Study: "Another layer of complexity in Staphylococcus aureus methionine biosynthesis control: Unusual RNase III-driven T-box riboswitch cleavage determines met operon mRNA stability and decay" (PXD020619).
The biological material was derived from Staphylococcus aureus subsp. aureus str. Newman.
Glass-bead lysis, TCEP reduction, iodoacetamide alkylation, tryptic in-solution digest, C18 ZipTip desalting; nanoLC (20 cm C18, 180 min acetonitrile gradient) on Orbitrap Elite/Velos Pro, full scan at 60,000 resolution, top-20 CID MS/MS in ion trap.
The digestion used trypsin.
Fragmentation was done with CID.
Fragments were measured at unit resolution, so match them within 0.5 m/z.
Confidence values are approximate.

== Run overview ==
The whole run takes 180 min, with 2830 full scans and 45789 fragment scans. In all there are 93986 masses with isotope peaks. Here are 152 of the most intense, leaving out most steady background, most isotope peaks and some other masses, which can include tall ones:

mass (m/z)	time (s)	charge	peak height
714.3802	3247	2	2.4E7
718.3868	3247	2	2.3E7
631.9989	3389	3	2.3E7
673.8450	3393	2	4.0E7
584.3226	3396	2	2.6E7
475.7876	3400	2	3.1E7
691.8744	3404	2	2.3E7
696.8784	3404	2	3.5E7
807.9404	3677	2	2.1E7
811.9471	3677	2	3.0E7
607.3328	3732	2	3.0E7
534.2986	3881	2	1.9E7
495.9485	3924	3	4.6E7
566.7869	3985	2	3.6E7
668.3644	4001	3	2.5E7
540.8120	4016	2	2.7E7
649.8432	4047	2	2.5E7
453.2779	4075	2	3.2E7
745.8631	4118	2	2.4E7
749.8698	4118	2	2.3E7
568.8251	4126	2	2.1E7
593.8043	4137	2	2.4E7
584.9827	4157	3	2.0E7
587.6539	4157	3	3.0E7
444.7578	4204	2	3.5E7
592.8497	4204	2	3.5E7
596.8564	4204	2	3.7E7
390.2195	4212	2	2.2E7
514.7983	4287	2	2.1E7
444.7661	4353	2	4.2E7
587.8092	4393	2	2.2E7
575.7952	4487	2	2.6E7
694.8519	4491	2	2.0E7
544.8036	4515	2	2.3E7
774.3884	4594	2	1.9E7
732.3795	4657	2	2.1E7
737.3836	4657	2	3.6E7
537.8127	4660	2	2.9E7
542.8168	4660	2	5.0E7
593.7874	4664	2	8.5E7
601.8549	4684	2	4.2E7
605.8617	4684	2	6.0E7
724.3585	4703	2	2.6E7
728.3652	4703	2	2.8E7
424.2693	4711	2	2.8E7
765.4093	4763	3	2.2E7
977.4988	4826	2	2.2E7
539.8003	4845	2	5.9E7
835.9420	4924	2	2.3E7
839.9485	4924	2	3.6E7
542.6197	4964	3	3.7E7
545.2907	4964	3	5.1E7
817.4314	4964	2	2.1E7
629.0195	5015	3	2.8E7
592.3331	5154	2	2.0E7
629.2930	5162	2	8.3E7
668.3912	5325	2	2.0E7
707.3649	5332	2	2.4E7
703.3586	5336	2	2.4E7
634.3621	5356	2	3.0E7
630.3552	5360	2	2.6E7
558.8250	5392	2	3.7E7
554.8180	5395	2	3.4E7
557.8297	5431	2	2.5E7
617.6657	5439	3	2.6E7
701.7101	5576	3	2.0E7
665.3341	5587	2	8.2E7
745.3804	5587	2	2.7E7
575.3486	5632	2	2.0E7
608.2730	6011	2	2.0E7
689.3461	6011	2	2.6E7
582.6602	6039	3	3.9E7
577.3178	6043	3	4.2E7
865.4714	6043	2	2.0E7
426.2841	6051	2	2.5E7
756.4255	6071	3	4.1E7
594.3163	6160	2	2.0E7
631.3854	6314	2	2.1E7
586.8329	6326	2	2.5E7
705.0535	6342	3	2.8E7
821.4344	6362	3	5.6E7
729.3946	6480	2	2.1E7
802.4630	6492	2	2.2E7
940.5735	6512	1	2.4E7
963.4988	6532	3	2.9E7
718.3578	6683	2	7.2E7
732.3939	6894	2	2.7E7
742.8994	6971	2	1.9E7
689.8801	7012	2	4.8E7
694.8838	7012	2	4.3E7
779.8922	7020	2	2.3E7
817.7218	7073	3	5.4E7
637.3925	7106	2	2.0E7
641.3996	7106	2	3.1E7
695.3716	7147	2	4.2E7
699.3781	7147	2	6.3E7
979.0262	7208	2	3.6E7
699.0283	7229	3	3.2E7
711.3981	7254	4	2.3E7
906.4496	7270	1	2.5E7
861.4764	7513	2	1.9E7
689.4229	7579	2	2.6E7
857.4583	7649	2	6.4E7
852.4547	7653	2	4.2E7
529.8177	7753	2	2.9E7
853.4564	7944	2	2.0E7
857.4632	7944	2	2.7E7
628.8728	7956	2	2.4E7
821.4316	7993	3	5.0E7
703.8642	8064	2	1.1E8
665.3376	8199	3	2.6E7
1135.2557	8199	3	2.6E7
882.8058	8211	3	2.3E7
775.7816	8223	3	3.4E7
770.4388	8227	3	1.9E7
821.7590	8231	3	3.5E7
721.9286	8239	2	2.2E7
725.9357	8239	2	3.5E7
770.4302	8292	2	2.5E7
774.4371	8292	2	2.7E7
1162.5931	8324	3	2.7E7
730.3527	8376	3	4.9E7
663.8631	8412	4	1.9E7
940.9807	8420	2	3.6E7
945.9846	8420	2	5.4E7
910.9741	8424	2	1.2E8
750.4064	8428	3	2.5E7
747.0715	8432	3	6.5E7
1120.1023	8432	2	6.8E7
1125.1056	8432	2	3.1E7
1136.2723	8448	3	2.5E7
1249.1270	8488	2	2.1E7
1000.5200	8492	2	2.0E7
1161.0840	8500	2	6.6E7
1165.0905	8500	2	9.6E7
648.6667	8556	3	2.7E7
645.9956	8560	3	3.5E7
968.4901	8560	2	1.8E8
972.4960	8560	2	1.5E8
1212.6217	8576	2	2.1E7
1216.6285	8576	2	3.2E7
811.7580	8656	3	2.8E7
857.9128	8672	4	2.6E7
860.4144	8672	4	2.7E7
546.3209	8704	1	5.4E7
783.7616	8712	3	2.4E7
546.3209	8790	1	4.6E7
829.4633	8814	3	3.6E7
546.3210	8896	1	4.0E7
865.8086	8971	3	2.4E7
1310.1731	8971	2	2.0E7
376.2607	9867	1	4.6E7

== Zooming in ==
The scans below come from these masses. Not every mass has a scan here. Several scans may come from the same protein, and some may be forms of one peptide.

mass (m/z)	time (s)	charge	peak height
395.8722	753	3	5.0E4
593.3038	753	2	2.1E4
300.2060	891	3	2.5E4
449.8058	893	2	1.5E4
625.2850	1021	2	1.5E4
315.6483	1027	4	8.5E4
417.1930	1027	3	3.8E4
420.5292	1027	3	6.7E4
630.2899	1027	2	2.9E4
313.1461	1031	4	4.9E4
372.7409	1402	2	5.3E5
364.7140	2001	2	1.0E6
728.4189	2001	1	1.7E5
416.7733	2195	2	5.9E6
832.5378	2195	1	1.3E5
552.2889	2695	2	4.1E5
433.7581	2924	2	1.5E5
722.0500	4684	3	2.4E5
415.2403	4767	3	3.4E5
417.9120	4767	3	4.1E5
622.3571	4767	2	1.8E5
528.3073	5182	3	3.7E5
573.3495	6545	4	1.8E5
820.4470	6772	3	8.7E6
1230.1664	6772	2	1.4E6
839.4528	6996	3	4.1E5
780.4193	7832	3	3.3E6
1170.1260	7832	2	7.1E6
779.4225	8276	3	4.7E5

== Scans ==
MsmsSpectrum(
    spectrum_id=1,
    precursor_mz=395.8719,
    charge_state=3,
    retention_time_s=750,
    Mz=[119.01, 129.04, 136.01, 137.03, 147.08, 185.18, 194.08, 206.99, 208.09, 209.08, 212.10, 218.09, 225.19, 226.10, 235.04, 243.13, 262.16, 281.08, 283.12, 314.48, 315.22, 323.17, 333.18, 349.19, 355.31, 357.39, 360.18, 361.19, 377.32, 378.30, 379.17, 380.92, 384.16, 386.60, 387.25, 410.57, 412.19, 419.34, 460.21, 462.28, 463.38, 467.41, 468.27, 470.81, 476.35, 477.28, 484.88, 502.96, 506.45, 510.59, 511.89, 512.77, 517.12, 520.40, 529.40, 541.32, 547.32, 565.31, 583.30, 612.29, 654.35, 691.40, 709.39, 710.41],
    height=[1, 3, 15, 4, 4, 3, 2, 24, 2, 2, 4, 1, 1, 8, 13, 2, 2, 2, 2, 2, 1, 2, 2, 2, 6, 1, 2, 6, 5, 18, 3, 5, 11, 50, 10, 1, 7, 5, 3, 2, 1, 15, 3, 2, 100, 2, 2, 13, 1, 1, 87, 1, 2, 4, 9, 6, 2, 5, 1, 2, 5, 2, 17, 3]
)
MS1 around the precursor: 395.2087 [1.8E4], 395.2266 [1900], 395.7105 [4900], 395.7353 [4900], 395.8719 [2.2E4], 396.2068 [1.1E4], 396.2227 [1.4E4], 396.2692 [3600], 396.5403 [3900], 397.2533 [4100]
Fragment matches: 136.01 imm(Y) | 147.08 y1 | 206.99 a2 or y4++ | 235.04 b2 | 412.19 y4 | 419.34 y8++ | 460.21 b4-NH3 | 467.41 y9-H2O++ | 476.35 y9++ | 484.88 b9++ | 502.96 y10-H2O++ | 511.89 y10++ | 520.40 b10++ | 541.32 y5 | 612.29 y6 | 709.39 y7 | 710.41 y7 M+1
Peptide: YANKPAEGHAK
Match probability: 0.99
From: Large ribosomal subunit protein uL3 (rplC, A6QJ92)

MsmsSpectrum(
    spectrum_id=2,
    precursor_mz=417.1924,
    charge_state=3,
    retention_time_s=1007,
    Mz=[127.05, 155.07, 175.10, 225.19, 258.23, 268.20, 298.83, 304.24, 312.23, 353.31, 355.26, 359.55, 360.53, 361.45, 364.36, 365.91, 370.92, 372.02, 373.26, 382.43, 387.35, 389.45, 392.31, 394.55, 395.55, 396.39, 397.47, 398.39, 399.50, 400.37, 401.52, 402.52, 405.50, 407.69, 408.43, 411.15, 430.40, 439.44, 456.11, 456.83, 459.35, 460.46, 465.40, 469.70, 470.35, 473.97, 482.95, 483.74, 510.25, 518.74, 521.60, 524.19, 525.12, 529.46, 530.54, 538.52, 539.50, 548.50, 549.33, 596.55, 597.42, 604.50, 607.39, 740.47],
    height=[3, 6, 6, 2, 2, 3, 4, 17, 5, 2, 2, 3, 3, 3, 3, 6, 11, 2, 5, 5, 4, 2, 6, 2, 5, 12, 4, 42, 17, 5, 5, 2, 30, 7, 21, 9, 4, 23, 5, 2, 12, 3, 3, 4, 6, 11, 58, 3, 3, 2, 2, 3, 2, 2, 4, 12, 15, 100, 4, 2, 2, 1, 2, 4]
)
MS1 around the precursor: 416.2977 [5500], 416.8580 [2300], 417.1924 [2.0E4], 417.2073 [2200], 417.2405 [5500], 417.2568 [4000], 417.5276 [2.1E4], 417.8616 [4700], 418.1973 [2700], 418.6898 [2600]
Fragment matches: 127.05 a2 | 155.07 b2 | 175.10 y1 | 312.23 y2 | 370.92 y6++ | 373.26 b4 | 396.39 b8++ | 398.39 y10+++ | 411.15 precursor-H2O+++ | 439.44 y7++ | 459.35 y3 | 460.46 y3 M+1 | 469.70 b9++ | 473.97 y8-H2O++ | 482.95 y8++ | 510.25 b5 | 538.52 b10++ | 539.50 y9-H2O++ | 548.50 y9++ | 740.47 y6
Peptide: GPMSHGSHFHR
Match probability: 0.99
From: Large ribosomal subunit protein uL3 (rplC, A6QJ92)

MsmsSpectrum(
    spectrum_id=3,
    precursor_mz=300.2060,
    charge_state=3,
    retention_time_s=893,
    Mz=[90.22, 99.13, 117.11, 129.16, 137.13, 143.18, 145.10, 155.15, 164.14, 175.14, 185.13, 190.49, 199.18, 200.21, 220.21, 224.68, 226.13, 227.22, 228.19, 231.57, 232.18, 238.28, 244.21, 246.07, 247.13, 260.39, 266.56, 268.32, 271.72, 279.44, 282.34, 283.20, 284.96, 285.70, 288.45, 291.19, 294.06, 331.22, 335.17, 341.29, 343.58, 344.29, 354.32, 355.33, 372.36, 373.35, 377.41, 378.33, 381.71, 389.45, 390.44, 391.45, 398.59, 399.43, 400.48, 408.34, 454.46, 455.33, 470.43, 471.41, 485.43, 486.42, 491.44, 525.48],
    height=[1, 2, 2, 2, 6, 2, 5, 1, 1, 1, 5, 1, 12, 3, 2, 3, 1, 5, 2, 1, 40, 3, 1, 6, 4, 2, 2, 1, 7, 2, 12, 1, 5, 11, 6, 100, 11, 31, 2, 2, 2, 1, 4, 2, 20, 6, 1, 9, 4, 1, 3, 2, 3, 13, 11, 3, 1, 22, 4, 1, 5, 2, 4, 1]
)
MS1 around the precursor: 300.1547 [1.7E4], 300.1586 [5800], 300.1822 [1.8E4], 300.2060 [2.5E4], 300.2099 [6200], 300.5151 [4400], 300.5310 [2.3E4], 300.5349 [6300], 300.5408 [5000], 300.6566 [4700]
Fragment matches: 238.28 b2 | 331.22 y6++ | 378.33 y3 | 399.43 y7++ | 408.34 b4 | 491.44 y4
Peptide: TK[Label:13C(6)15N(2)]GILGR[Label:13C(6)15N(4)]K[Label:13C(6)15N(2)]
Match probability: 0.90
From: Large ribosomal subunit protein uL3 (rplC, A6QJ92)

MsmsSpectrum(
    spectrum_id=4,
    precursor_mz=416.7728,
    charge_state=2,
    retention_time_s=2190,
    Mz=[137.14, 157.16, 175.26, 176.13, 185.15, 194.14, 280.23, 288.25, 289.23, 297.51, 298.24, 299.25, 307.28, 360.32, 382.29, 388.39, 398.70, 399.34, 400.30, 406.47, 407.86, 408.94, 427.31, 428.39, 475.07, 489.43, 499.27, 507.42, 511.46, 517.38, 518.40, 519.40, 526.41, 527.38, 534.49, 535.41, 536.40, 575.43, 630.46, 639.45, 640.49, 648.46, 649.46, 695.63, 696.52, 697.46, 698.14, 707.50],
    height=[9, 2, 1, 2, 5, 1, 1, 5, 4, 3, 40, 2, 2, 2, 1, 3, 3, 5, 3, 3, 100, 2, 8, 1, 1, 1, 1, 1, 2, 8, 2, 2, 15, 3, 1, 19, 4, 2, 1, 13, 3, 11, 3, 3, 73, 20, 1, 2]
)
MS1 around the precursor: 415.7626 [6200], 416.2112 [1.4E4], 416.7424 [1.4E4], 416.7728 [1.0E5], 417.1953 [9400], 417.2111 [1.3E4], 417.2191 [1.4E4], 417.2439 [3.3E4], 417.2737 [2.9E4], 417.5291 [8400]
Fragment matches: 176.13 b2-H2O | 185.15 y1 | 298.24 y2 | 388.39 b4-H2O | 406.47 b4 | 407.86 precursor-H2O++ | 427.31 y3 | 428.39 y3 M+1 | 517.38 b5-H2O | 526.41 y4 | 527.38 y4 M+1 | 535.41 b5 | 536.40 b5 M+1 | 639.45 y5 | 640.49 y5 M+1 | 648.46 b6 | 649.46 b6 M+1 | 696.52 y6 | 697.46 y6 M+1
Peptide: K[Label:13C(6)15N(2)]GLVEIR[Label:13C(6)15N(4)]
Match probability: 0.99
From: Large ribosomal subunit protein uL3 (rplC, A6QJ92)

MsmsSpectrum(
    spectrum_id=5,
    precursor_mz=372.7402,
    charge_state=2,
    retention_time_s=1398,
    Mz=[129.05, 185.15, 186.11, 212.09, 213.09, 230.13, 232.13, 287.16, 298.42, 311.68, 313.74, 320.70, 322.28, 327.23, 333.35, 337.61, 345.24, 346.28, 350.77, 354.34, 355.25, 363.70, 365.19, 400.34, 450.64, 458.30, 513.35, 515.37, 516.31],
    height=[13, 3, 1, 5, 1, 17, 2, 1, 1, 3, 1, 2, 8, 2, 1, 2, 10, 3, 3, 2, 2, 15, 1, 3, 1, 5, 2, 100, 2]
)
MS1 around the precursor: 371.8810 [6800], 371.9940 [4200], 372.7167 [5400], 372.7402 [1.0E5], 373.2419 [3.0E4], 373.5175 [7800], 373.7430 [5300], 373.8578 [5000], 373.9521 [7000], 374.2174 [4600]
Fragment matches: 212.09 b2-H2O | 230.13 b2 | 232.13 y2 | 322.28 y6++ | 327.23 y3-H2O | 345.24 y3 | 363.70 precursor-H2O++ | 400.34 b4 | 458.30 y4 | 513.35 b5 | 515.37 y5 | 516.31 y5 M+1
Peptide: TKGILGR
Match probability: 0.99
From: Large ribosomal subunit protein uL3 (rplC, A6QJ92)

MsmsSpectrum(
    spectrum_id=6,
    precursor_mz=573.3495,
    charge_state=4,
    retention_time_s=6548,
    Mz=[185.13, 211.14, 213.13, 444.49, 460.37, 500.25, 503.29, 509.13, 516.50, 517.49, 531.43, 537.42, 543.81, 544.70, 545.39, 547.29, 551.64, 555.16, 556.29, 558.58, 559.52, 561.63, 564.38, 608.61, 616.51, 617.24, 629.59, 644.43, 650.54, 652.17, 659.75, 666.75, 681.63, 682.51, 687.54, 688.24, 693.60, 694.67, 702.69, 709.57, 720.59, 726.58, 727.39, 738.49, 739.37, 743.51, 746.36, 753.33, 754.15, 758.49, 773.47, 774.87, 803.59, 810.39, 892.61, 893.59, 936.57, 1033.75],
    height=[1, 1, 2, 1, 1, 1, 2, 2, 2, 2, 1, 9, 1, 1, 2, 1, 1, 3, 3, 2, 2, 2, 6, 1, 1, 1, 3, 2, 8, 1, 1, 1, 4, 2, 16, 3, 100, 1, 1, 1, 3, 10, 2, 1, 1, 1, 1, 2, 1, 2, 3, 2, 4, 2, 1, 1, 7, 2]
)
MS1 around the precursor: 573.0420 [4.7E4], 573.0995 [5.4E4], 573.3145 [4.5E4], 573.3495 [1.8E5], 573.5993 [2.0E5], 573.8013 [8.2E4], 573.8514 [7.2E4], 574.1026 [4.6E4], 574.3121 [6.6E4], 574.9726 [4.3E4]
Fragment matches: 213.13 b2 | 537.42 y10++ | 556.29 b5 | 650.54 y18+++ | 687.54 y19-H2O+++ | 693.60 y19+++ or b13-H2O++ | 726.58 y20+++ | 1033.75 b9
Peptide: LVETLK[Label:13C(6)15N(2)]LDLIAGEEGLSK[Label:13C(6)15N(2)]PIK[Label:13C(6)15N(2)]
Match probability: 0.99
From: HPr kinase/phosphorylase (hprK, A6QF68)

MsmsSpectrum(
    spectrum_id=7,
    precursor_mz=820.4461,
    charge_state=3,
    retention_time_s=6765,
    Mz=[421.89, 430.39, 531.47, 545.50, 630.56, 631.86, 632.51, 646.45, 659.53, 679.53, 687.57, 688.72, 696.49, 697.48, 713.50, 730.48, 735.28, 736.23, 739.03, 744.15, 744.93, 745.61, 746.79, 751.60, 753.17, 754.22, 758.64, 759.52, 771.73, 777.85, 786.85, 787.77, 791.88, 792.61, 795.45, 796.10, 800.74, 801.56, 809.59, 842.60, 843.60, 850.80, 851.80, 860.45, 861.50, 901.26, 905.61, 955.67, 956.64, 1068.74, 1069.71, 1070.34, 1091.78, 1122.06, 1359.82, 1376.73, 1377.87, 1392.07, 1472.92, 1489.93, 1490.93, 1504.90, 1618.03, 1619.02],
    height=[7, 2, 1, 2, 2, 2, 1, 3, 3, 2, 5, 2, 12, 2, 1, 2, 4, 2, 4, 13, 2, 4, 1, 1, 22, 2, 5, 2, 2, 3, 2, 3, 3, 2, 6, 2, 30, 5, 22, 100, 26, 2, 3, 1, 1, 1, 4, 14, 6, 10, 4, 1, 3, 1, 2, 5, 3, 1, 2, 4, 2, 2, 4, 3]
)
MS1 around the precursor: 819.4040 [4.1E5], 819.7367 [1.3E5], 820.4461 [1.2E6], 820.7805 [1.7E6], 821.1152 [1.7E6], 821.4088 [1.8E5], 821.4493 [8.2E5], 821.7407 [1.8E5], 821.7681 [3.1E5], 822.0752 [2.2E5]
Fragment matches: 421.89 y8++ | 430.39 b4 | 646.45 y6 | 659.53 b6 | 687.57 b13-H2O++ | 696.49 b13++ | 744.15 b14-H2O++ | 745.61 y7 | 746.79 y7 M+1 | 753.17 b14++ | 758.64 b7 | 759.52 b7 M+1 | 800.74 b15-H2O++ | 809.59 b15++ | 842.60 y8 | 843.60 y8 M+1 | 851.80 y16++ | 905.61 b8 | 955.67 y9 | 956.64 y9 M+1 | 1068.74 y10 | 1069.71 y10 M+1 | 1091.78 b10 | 1504.90 b14 | 1618.03 b15 | 1619.02 b15 M+1
Peptide: KIGMTQVFGENGELIPVTVVEAK
Match probability: 0.99
From: Large ribosomal subunit protein uL3 (rplC, A6QJ92)

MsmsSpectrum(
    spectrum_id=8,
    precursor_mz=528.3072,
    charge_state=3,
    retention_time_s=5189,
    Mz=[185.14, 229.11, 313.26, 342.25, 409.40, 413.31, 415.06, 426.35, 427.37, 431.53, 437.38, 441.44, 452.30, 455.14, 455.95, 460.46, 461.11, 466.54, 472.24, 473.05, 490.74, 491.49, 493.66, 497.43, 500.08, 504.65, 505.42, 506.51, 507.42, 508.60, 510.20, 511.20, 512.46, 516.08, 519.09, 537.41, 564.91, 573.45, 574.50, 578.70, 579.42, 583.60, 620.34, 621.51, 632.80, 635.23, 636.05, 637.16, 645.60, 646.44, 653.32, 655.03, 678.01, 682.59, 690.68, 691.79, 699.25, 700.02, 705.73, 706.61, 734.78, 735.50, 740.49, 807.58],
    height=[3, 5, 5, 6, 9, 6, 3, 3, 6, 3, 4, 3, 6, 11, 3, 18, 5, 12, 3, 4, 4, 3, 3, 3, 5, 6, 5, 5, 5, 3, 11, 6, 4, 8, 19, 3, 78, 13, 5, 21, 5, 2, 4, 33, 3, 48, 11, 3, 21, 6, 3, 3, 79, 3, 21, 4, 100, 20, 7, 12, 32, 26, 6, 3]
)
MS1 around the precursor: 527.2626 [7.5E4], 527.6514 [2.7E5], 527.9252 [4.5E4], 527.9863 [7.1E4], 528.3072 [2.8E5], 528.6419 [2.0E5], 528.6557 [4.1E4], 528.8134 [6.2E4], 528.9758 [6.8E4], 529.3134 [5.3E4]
Fragment matches: 229.11 b2 | 342.25 b3 | 455.14 b4 | 455.95 b4 M+1 | 564.91 y11++ | 621.51 y12++ | 678.01 y13++ | 735.50 y14++
Peptide: LDLIAGEEGLSKPIK
Match probability: 0.90
From: HPr kinase/phosphorylase (hprK, A6QF68)

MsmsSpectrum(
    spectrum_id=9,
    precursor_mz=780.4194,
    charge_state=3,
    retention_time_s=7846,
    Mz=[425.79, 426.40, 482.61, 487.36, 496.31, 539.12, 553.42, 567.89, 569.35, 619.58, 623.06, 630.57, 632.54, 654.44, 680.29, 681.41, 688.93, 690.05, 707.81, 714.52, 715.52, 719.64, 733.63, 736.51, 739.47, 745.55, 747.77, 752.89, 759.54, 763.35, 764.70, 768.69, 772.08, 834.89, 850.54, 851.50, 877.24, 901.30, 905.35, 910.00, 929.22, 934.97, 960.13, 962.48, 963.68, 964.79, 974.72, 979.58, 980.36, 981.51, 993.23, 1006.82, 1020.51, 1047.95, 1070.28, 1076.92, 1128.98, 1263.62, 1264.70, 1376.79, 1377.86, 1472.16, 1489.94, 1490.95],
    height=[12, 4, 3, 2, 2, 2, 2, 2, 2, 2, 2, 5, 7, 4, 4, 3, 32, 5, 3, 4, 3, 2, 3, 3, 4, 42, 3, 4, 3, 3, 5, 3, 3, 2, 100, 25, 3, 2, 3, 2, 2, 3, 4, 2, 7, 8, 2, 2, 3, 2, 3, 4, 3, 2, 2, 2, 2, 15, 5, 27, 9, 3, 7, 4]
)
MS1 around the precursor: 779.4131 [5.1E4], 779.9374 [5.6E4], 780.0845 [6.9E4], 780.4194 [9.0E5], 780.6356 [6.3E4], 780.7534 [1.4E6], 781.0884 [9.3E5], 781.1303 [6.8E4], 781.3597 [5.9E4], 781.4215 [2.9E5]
Fragment matches: 425.79 y8++ | 553.42 y5 | 630.57 b6 | 654.44 y6 | 688.93 y13++ or b13++ | 745.55 b14++ | 759.54 b7-H2O | 850.54 y8 | 851.50 y8 M+1 | 905.35 y17++ | 993.23 b19++ | 1263.62 b12 | 1264.70 b12 M+1 | 1376.79 y13 or b13 | 1489.94 b14 | 1490.95 b14 M+1
Peptide: IGMTQVFGENGELIPVTVVEAK[Label:13C(6)15N(2)]
Match probability: 0.90
From: Large ribosomal subunit protein uL3 (rplC, A6QJ92)

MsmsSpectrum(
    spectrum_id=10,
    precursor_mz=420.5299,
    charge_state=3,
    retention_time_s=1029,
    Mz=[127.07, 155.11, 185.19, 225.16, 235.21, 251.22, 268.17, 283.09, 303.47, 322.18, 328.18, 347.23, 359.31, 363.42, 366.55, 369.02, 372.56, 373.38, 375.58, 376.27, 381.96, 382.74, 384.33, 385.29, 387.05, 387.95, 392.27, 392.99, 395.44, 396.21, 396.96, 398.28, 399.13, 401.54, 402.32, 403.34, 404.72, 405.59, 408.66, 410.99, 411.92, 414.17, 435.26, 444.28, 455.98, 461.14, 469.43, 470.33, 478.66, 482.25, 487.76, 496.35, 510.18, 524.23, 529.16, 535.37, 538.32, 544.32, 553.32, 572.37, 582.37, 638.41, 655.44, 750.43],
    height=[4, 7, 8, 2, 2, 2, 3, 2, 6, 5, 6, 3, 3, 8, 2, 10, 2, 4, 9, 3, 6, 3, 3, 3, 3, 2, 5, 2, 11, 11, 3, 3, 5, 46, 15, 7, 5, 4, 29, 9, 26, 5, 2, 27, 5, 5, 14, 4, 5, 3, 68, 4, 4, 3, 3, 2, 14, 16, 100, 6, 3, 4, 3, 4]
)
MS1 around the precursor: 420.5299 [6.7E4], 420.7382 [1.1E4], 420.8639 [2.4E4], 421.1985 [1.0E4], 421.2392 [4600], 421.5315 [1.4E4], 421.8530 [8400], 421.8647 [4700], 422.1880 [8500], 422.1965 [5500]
Against scan 2, the neutral mass is about 10.01 Da heavier. The peaks in common include that scan's b2, b5, b8++ and b10++. Moved by the same mass, divided by the ion's charge: that scan's y1 to 185.19, y2 to 322.18, y3 to 469.43, y6 to 750.43, y6++ to 375.58.
Fragment matches: 155.11 b2 | 185.19 y1 | 322.18 y2 | 363.42 y9-H2O+++ | 375.58 y6++ | 396.21 b8++ | 401.54 y10+++ | 444.28 y7++ | 469.43 y3 | 470.33 y3 M+1 | 487.76 y8++ | 510.18 b5 | 538.32 b10++ | 544.32 y9-H2O++ | 553.32 y9++ | 750.43 y6
Peptide: GPMSHGSHFHR[Label:13C(6)15N(4)]
Match probability: 0.99
From: Large ribosomal subunit protein uL3 (rplC, A6QJ92)

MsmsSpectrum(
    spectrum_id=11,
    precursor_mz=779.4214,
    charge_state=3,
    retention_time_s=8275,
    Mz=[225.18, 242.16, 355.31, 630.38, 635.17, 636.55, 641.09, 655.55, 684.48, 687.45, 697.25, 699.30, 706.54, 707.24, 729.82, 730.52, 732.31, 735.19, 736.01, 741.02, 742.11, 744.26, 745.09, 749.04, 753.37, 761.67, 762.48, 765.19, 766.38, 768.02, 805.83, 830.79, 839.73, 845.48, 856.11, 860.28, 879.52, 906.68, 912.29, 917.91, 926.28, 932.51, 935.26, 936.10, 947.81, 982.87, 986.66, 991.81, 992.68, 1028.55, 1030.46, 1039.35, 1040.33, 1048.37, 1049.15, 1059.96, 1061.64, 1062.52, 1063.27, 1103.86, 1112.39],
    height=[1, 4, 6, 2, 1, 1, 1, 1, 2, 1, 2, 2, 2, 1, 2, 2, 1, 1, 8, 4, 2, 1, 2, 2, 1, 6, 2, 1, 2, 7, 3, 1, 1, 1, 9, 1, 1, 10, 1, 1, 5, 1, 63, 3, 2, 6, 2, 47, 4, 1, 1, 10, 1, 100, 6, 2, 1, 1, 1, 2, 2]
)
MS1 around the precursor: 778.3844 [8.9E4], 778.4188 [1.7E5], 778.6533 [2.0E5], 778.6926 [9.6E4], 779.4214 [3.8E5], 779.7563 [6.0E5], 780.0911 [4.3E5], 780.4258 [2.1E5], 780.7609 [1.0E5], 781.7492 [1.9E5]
Fragment matches: 242.16 b2 | 355.31 b3 | 805.83 y13++ | 856.11 y14++ | 906.68 y15++ | 935.26 y16++ | 991.81 y17++ | 1039.35 y18-H2O++ | 1048.37 y18++
Peptide: IQLLGTTELSFYNLLPDKDR
Match probability: 0.99
From: HPr kinase/phosphorylase (hprK, A6QF68)

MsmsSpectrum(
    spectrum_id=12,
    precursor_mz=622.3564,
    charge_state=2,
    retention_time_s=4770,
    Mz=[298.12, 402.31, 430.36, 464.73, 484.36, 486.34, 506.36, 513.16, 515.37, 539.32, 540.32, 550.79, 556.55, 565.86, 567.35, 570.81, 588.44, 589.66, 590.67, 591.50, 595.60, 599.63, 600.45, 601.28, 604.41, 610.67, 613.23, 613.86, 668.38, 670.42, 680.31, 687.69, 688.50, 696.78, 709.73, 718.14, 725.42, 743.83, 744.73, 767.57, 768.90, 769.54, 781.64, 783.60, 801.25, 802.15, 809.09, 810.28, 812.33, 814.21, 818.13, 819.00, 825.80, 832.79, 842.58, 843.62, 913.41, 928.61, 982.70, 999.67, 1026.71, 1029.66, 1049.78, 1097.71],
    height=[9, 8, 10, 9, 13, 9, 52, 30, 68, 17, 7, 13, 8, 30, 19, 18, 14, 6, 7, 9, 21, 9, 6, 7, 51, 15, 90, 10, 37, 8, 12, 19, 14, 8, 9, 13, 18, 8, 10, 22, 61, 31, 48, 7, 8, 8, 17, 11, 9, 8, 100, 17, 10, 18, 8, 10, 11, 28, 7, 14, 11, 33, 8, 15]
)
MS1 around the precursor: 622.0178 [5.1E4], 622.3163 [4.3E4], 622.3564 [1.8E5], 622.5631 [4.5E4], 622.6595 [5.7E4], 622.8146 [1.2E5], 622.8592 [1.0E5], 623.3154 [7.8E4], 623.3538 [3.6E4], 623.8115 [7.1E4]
Fragment matches: 298.12 b3-H2O | 402.31 y4 | 515.37 y9++ | 539.32 y5 | 540.32 y5 M+1 | 565.86 y10++ | 613.23 precursor-H2O++ | 668.38 y6 | 781.64 y7 | 842.58 b7 | 913.41 b8 | 928.61 y8 | 1026.71 b9 | 1029.66 y9 | 1097.71 b10
Peptide: LTTFLEHALAK
Match probability: 0.99
From: HPr kinase/phosphorylase (hprK, A6QF68)

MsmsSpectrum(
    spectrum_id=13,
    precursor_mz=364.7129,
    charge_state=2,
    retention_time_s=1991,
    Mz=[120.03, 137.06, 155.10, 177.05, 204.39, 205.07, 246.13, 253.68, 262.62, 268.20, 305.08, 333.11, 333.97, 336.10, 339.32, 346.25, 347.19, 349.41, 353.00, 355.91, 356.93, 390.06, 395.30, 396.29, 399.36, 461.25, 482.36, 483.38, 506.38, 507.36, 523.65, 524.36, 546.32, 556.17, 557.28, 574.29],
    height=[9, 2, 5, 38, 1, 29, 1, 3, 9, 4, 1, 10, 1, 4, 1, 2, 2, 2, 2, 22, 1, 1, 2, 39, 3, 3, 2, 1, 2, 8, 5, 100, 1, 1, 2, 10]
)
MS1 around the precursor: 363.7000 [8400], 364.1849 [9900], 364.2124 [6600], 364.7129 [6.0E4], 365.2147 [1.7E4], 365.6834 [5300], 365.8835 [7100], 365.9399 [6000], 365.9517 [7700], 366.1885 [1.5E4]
Fragment matches: 120.03 imm(F) | 155.10 y1 | 177.05 a2 | 205.07 b2 | 262.62 y5++ | 268.20 y2 | 333.11 b3 | 336.10 y6++ | 355.91 precursor-H2O++ | 396.29 y4 | 461.25 b5 | 507.36 y5-NH3 | 524.36 y5 | 557.28 b6-NH3 | 574.29 b6
Peptide: GFQGAIK[Label:13C(6)15N(2)]
Match probability: 0.99
From: Large ribosomal subunit protein uL3 (rplC, A6QJ92)

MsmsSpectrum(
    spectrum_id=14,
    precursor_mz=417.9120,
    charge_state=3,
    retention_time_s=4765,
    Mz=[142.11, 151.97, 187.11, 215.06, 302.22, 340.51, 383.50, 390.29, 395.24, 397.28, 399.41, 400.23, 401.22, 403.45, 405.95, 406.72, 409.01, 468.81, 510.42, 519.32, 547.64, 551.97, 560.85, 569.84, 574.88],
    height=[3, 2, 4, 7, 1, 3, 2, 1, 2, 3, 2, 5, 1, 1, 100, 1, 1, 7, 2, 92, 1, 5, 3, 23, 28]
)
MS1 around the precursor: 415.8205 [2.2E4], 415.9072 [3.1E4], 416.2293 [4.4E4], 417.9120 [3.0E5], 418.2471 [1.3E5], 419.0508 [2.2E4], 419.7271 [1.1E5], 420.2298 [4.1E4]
Fragment matches: 187.11 a2 | 215.06 b2 | 468.81 y8++ | 510.42 y9-H2O++ | 519.32 y9++ | 560.85 y10-H2O++ | 569.84 y10++
Peptide: LTTFLEHALAK[Label:13C(6)15N(2)]
Match probability: 0.99
From: HPr kinase/phosphorylase (hprK, A6QF68)

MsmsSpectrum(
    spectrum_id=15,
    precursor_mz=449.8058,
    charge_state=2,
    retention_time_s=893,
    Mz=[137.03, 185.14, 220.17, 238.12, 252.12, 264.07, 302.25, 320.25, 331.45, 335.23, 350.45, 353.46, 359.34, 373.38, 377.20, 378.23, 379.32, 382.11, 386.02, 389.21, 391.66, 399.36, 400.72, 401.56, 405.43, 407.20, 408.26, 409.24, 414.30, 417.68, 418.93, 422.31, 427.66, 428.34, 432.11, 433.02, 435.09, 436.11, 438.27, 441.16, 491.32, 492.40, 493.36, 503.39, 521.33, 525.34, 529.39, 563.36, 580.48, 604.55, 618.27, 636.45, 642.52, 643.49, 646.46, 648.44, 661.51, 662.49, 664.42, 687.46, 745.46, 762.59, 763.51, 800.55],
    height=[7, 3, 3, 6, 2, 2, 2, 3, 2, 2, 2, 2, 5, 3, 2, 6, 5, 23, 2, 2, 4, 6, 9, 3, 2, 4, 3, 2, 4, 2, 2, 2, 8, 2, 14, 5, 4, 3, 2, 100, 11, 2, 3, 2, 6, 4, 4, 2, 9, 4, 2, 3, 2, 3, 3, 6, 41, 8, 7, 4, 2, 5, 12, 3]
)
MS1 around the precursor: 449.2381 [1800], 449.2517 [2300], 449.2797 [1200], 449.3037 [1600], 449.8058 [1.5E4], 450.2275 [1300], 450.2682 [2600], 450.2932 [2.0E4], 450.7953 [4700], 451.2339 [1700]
Same neutral mass as scan 3, in a different charge state and at about the same time. The peaks in common include that scan's b2, b4, y3 and y4.
Fragment matches: 220.17 b2-H2O | 238.12 b2 | 378.23 y3 | 408.26 b4 | 441.16 precursor-H2O++ | 491.32 y4 | 492.40 y4 M+1 | 493.36 a5 | 503.39 b5-H2O | 521.33 b5 | 661.51 y6 | 662.49 y6 M+1
Peptide: TK[Label:13C(6)15N(2)]GILGR[Label:13C(6)15N(4)]K[Label:13C(6)15N(2)]
Match probability: 0.98
From: Large ribosomal subunit protein uL3 (rplC, A6QJ92)

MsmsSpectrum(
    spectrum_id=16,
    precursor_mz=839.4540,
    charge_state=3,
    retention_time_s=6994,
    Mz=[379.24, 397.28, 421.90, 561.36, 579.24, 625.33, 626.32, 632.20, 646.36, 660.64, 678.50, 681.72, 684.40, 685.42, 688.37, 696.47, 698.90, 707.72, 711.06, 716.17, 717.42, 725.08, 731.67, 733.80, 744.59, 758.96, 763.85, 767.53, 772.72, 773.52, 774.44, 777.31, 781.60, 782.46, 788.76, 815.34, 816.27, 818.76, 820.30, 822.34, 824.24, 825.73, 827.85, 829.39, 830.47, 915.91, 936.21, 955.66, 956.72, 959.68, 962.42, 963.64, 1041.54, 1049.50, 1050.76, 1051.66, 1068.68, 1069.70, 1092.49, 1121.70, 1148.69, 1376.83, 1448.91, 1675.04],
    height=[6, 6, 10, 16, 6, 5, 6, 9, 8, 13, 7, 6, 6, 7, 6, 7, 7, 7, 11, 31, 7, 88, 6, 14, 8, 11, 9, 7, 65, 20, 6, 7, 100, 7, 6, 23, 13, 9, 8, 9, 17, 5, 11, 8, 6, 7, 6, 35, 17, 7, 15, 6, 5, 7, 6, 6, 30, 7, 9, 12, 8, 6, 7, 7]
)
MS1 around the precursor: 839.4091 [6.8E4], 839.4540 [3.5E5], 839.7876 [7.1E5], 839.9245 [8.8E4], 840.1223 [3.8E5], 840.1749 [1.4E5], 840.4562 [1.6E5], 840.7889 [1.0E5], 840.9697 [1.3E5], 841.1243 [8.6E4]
Fragment matches: 421.90 y8++ | 632.20 b11++ | 646.36 y6 | 660.64 b12++ | 716.17 b6 | 725.08 b13++ | 772.72 b14-H2O++ or b14-NH3++ | 781.60 b14++ | 815.34 b7 | 816.27 b7 M+1 | 829.39 b15-NH3++ or b15-H2O++ | 936.21 b17++ | 955.66 y9 | 956.72 y9 M+1 | 962.42 b8 | 1068.68 y10 | 1069.70 y10 M+1 | 1148.69 b10
Peptide: [Carbamidomethyl]-KIGMTQVFGENGELIPVTVVEAK
Match probability: 0.35
Alternatives: another sequence or form 0.65
From: Large ribosomal subunit protein uL3 (rplC, A6QJ92), if the peptide is right

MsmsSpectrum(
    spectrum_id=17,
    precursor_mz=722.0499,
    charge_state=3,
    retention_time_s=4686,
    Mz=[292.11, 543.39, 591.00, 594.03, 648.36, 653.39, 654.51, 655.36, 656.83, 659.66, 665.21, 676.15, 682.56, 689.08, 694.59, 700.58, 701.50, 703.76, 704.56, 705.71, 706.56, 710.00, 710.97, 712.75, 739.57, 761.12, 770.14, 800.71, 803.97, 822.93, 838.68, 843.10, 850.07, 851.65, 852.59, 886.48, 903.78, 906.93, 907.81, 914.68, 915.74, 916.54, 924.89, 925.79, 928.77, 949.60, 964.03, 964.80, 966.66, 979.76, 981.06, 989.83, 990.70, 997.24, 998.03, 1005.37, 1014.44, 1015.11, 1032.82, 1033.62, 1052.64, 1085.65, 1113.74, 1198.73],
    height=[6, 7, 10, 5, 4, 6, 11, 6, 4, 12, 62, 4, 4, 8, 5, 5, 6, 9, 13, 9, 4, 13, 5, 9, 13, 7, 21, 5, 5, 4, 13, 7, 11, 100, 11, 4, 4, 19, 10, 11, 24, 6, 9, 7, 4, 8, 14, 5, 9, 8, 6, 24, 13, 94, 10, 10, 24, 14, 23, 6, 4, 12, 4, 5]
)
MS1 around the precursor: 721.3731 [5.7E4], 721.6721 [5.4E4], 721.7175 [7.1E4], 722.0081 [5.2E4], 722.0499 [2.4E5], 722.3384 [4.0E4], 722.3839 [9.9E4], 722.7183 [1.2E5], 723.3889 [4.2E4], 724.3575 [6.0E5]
Fragment matches: 543.39 b10++ | 591.00 b11-H2O++ | 682.56 y5 | 704.56 b13-H2O++ | 739.57 y6 | 800.71 y14++ | 838.68 y7 | 850.07 y15++ | 914.68 y16++ | 949.60 y8-NH3 | 964.03 y17++ | 966.66 y8 | 1014.44 b9 or y18++ | 1085.65 b10 | 1198.73 b11
Peptide: K[Label:13C(6)15N(2)]TVEVDGYNAIQVGFEDK[Label:13C(6)15N(2)]K[Label:13C(6)15N(2)]
Match probability: 0.99
From: Large ribosomal subunit protein uL3 (rplC, A6QJ92)

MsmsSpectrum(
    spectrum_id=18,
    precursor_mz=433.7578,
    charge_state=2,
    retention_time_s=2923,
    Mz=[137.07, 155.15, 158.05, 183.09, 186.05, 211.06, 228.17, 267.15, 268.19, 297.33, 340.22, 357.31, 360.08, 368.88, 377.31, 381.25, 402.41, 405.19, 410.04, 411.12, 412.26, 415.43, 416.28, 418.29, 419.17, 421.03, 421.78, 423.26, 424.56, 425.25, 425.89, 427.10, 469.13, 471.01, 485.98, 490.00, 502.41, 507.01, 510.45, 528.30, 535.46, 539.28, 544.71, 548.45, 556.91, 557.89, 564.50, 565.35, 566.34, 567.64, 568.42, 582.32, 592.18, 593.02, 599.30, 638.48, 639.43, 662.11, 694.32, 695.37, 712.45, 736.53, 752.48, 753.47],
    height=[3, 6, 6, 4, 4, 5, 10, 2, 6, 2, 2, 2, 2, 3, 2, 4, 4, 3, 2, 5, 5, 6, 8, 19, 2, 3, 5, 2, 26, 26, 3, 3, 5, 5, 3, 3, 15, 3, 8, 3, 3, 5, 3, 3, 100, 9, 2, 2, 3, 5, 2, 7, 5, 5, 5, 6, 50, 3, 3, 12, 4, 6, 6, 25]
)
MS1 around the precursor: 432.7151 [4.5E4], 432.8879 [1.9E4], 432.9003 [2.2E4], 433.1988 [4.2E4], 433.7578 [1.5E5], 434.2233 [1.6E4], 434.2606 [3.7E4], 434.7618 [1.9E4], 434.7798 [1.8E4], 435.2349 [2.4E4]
Fragment matches: 155.15 y1 | 211.06 b2-NH3 | 228.17 b2 | 268.19 y2 | 340.22 b3-NH3 | 357.31 b3 | 381.25 y3 | 424.56 precursor-H2O++ | 510.45 y4 | 582.32 b5-NH3 | 599.30 b5 | 639.43 y5 | 694.32 b6-H2O | 695.37 b6-NH3 | 712.45 b6 | 753.47 y6
Peptide: LNEEIIK[Label:13C(6)15N(2)]
Match probability: 0.99
From: HPr kinase/phosphorylase (hprK, A6QF68)

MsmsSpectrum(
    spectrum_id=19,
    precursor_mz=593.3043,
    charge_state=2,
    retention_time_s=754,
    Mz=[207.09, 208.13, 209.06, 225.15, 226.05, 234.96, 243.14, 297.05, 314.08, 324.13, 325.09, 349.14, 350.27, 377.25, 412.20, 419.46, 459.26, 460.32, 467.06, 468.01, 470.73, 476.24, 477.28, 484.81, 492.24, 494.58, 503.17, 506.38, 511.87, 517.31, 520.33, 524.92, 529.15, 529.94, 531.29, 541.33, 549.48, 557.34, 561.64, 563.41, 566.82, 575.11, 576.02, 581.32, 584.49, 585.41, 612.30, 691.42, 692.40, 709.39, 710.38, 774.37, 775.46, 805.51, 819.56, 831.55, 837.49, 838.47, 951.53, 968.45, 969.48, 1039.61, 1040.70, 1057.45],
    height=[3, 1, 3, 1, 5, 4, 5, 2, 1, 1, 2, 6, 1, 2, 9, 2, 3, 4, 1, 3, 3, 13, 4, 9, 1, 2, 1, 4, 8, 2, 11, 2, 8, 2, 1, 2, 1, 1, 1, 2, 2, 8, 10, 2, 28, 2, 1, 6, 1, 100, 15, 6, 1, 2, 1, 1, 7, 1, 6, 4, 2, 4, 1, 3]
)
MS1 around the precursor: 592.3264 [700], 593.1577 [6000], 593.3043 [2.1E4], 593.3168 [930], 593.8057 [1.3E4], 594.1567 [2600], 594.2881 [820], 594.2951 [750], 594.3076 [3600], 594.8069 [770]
Same neutral mass as scan 1, at another charge and at about the same time. Shared peaks include that scan's b9++, b10++, y4, y7, y9++ and y10++.
Fragment matches: 207.09 a2 | 349.14 b3 | 350.27 b3 M+1 | 412.20 y4 | 459.26 b4-H2O | 460.32 b4-NH3 | 476.24 y9++ | 477.28 b4 | 484.81 b9++ | 511.87 y10++ | 520.33 b10++ | 584.49 precursor-H2O++ | 691.42 y7-H2O | 709.39 y7 | 710.38 y7 M+1 | 774.37 b7 | 775.46 b7 M+1 | 837.49 y8 | 838.47 y8 M+1 | 968.45 b9 | 969.48 b9 M+1 | 1039.61 b10 | 1040.70 b10 M+1
Peptide: YANKPAEGHAK
Match probability: 0.99
From: Large ribosomal subunit protein uL3 (rplC, A6QJ92)

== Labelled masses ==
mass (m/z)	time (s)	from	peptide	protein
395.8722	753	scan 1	YANKPAEGHAK	rplC
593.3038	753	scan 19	YANKPAEGHAK	rplC
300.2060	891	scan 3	TK[Label:13C(6)15N(2)]GILGR[Label:13C(6)15N(4)]K[Label:13C(6)15N(2)]	rplC
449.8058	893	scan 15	TK[Label:13C(6)15N(2)]GILGR[Label:13C(6)15N(4)]K[Label:13C(6)15N(2)]	rplC
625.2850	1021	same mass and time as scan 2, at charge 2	GPMSHGSHFHR	rplC
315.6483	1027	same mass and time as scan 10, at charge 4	GPMSHGSHFHR[Label:13C(6)15N(4)]	rplC
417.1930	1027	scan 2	GPMSHGSHFHR	rplC
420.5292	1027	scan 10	GPMSHGSHFHR[Label:13C(6)15N(4)]	rplC
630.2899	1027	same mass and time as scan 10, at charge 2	GPMSHGSHFHR[Label:13C(6)15N(4)]	rplC
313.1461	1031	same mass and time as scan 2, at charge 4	GPMSHGSHFHR	rplC
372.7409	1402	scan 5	TKGILGR	rplC
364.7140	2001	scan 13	GFQGAIK[Label:13C(6)15N(2)]	rplC
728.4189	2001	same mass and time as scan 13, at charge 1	GFQGAIK[Label:13C(6)15N(2)]	rplC
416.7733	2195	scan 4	K[Label:13C(6)15N(2)]GLVEIR[Label:13C(6)15N(4)]	rplC
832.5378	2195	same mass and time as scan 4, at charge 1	K[Label:13C(6)15N(2)]GLVEIR[Label:13C(6)15N(4)]	rplC
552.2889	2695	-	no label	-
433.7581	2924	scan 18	LNEEIIK[Label:13C(6)15N(2)]	hprK
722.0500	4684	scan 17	K[Label:13C(6)15N(2)]TVEVDGYNAIQVGFEDK[Label:13C(6)15N(2)]K[Label:13C(6)15N(2)]	rplC
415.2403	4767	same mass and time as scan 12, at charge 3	LTTFLEHALAK	hprK
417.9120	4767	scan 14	LTTFLEHALAK[Label:13C(6)15N(2)]	hprK
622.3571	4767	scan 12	LTTFLEHALAK	hprK
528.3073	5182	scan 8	LDLIAGEEGLSKPIK	hprK
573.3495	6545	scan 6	LVETLK[Label:13C(6)15N(2)]LDLIAGEEGLSK[Label:13C(6)15N(2)]PIK[Label:13C(6)15N(2)]	hprK
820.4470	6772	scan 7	KIGMTQVFGENGELIPVTVVEAK	rplC
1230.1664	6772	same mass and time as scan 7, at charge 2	KIGMTQVFGENGELIPVTVVEAK	rplC
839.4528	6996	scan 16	[Carbamidomethyl]-KIGMTQVFGENGELIPVTVVEAK (only a guess)	rplC, if the peptide is right
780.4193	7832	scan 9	IGMTQVFGENGELIPVTVVEAK[Label:13C(6)15N(2)]	rplC
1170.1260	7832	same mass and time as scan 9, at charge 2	IGMTQVFGENGELIPVTVVEAK[Label:13C(6)15N(2)]	rplC
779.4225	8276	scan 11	IQLLGTTELSFYNLLPDKDR	hprK

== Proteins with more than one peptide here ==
- Scans 1, 2, 3, 4, 5, 7, 9, 10, 13, 15, 17 and 19: 9 peptides of Large ribosomal subunit protein uL3 (rplC, A6QJ92). These scans cover residues 2-31, 39-57, 68-78, 126-132, 139-149 and 206-212 of its 220 residues. Scan 16 may belong here too.
- Scans 6, 8, 11, 12, 14 and 18: 5 peptides of HPr kinase/phosphorylase (hprK, A6QF68). These scans cover residues 7-27, 50-69, 121-131 and 297-303 of its 310 residues.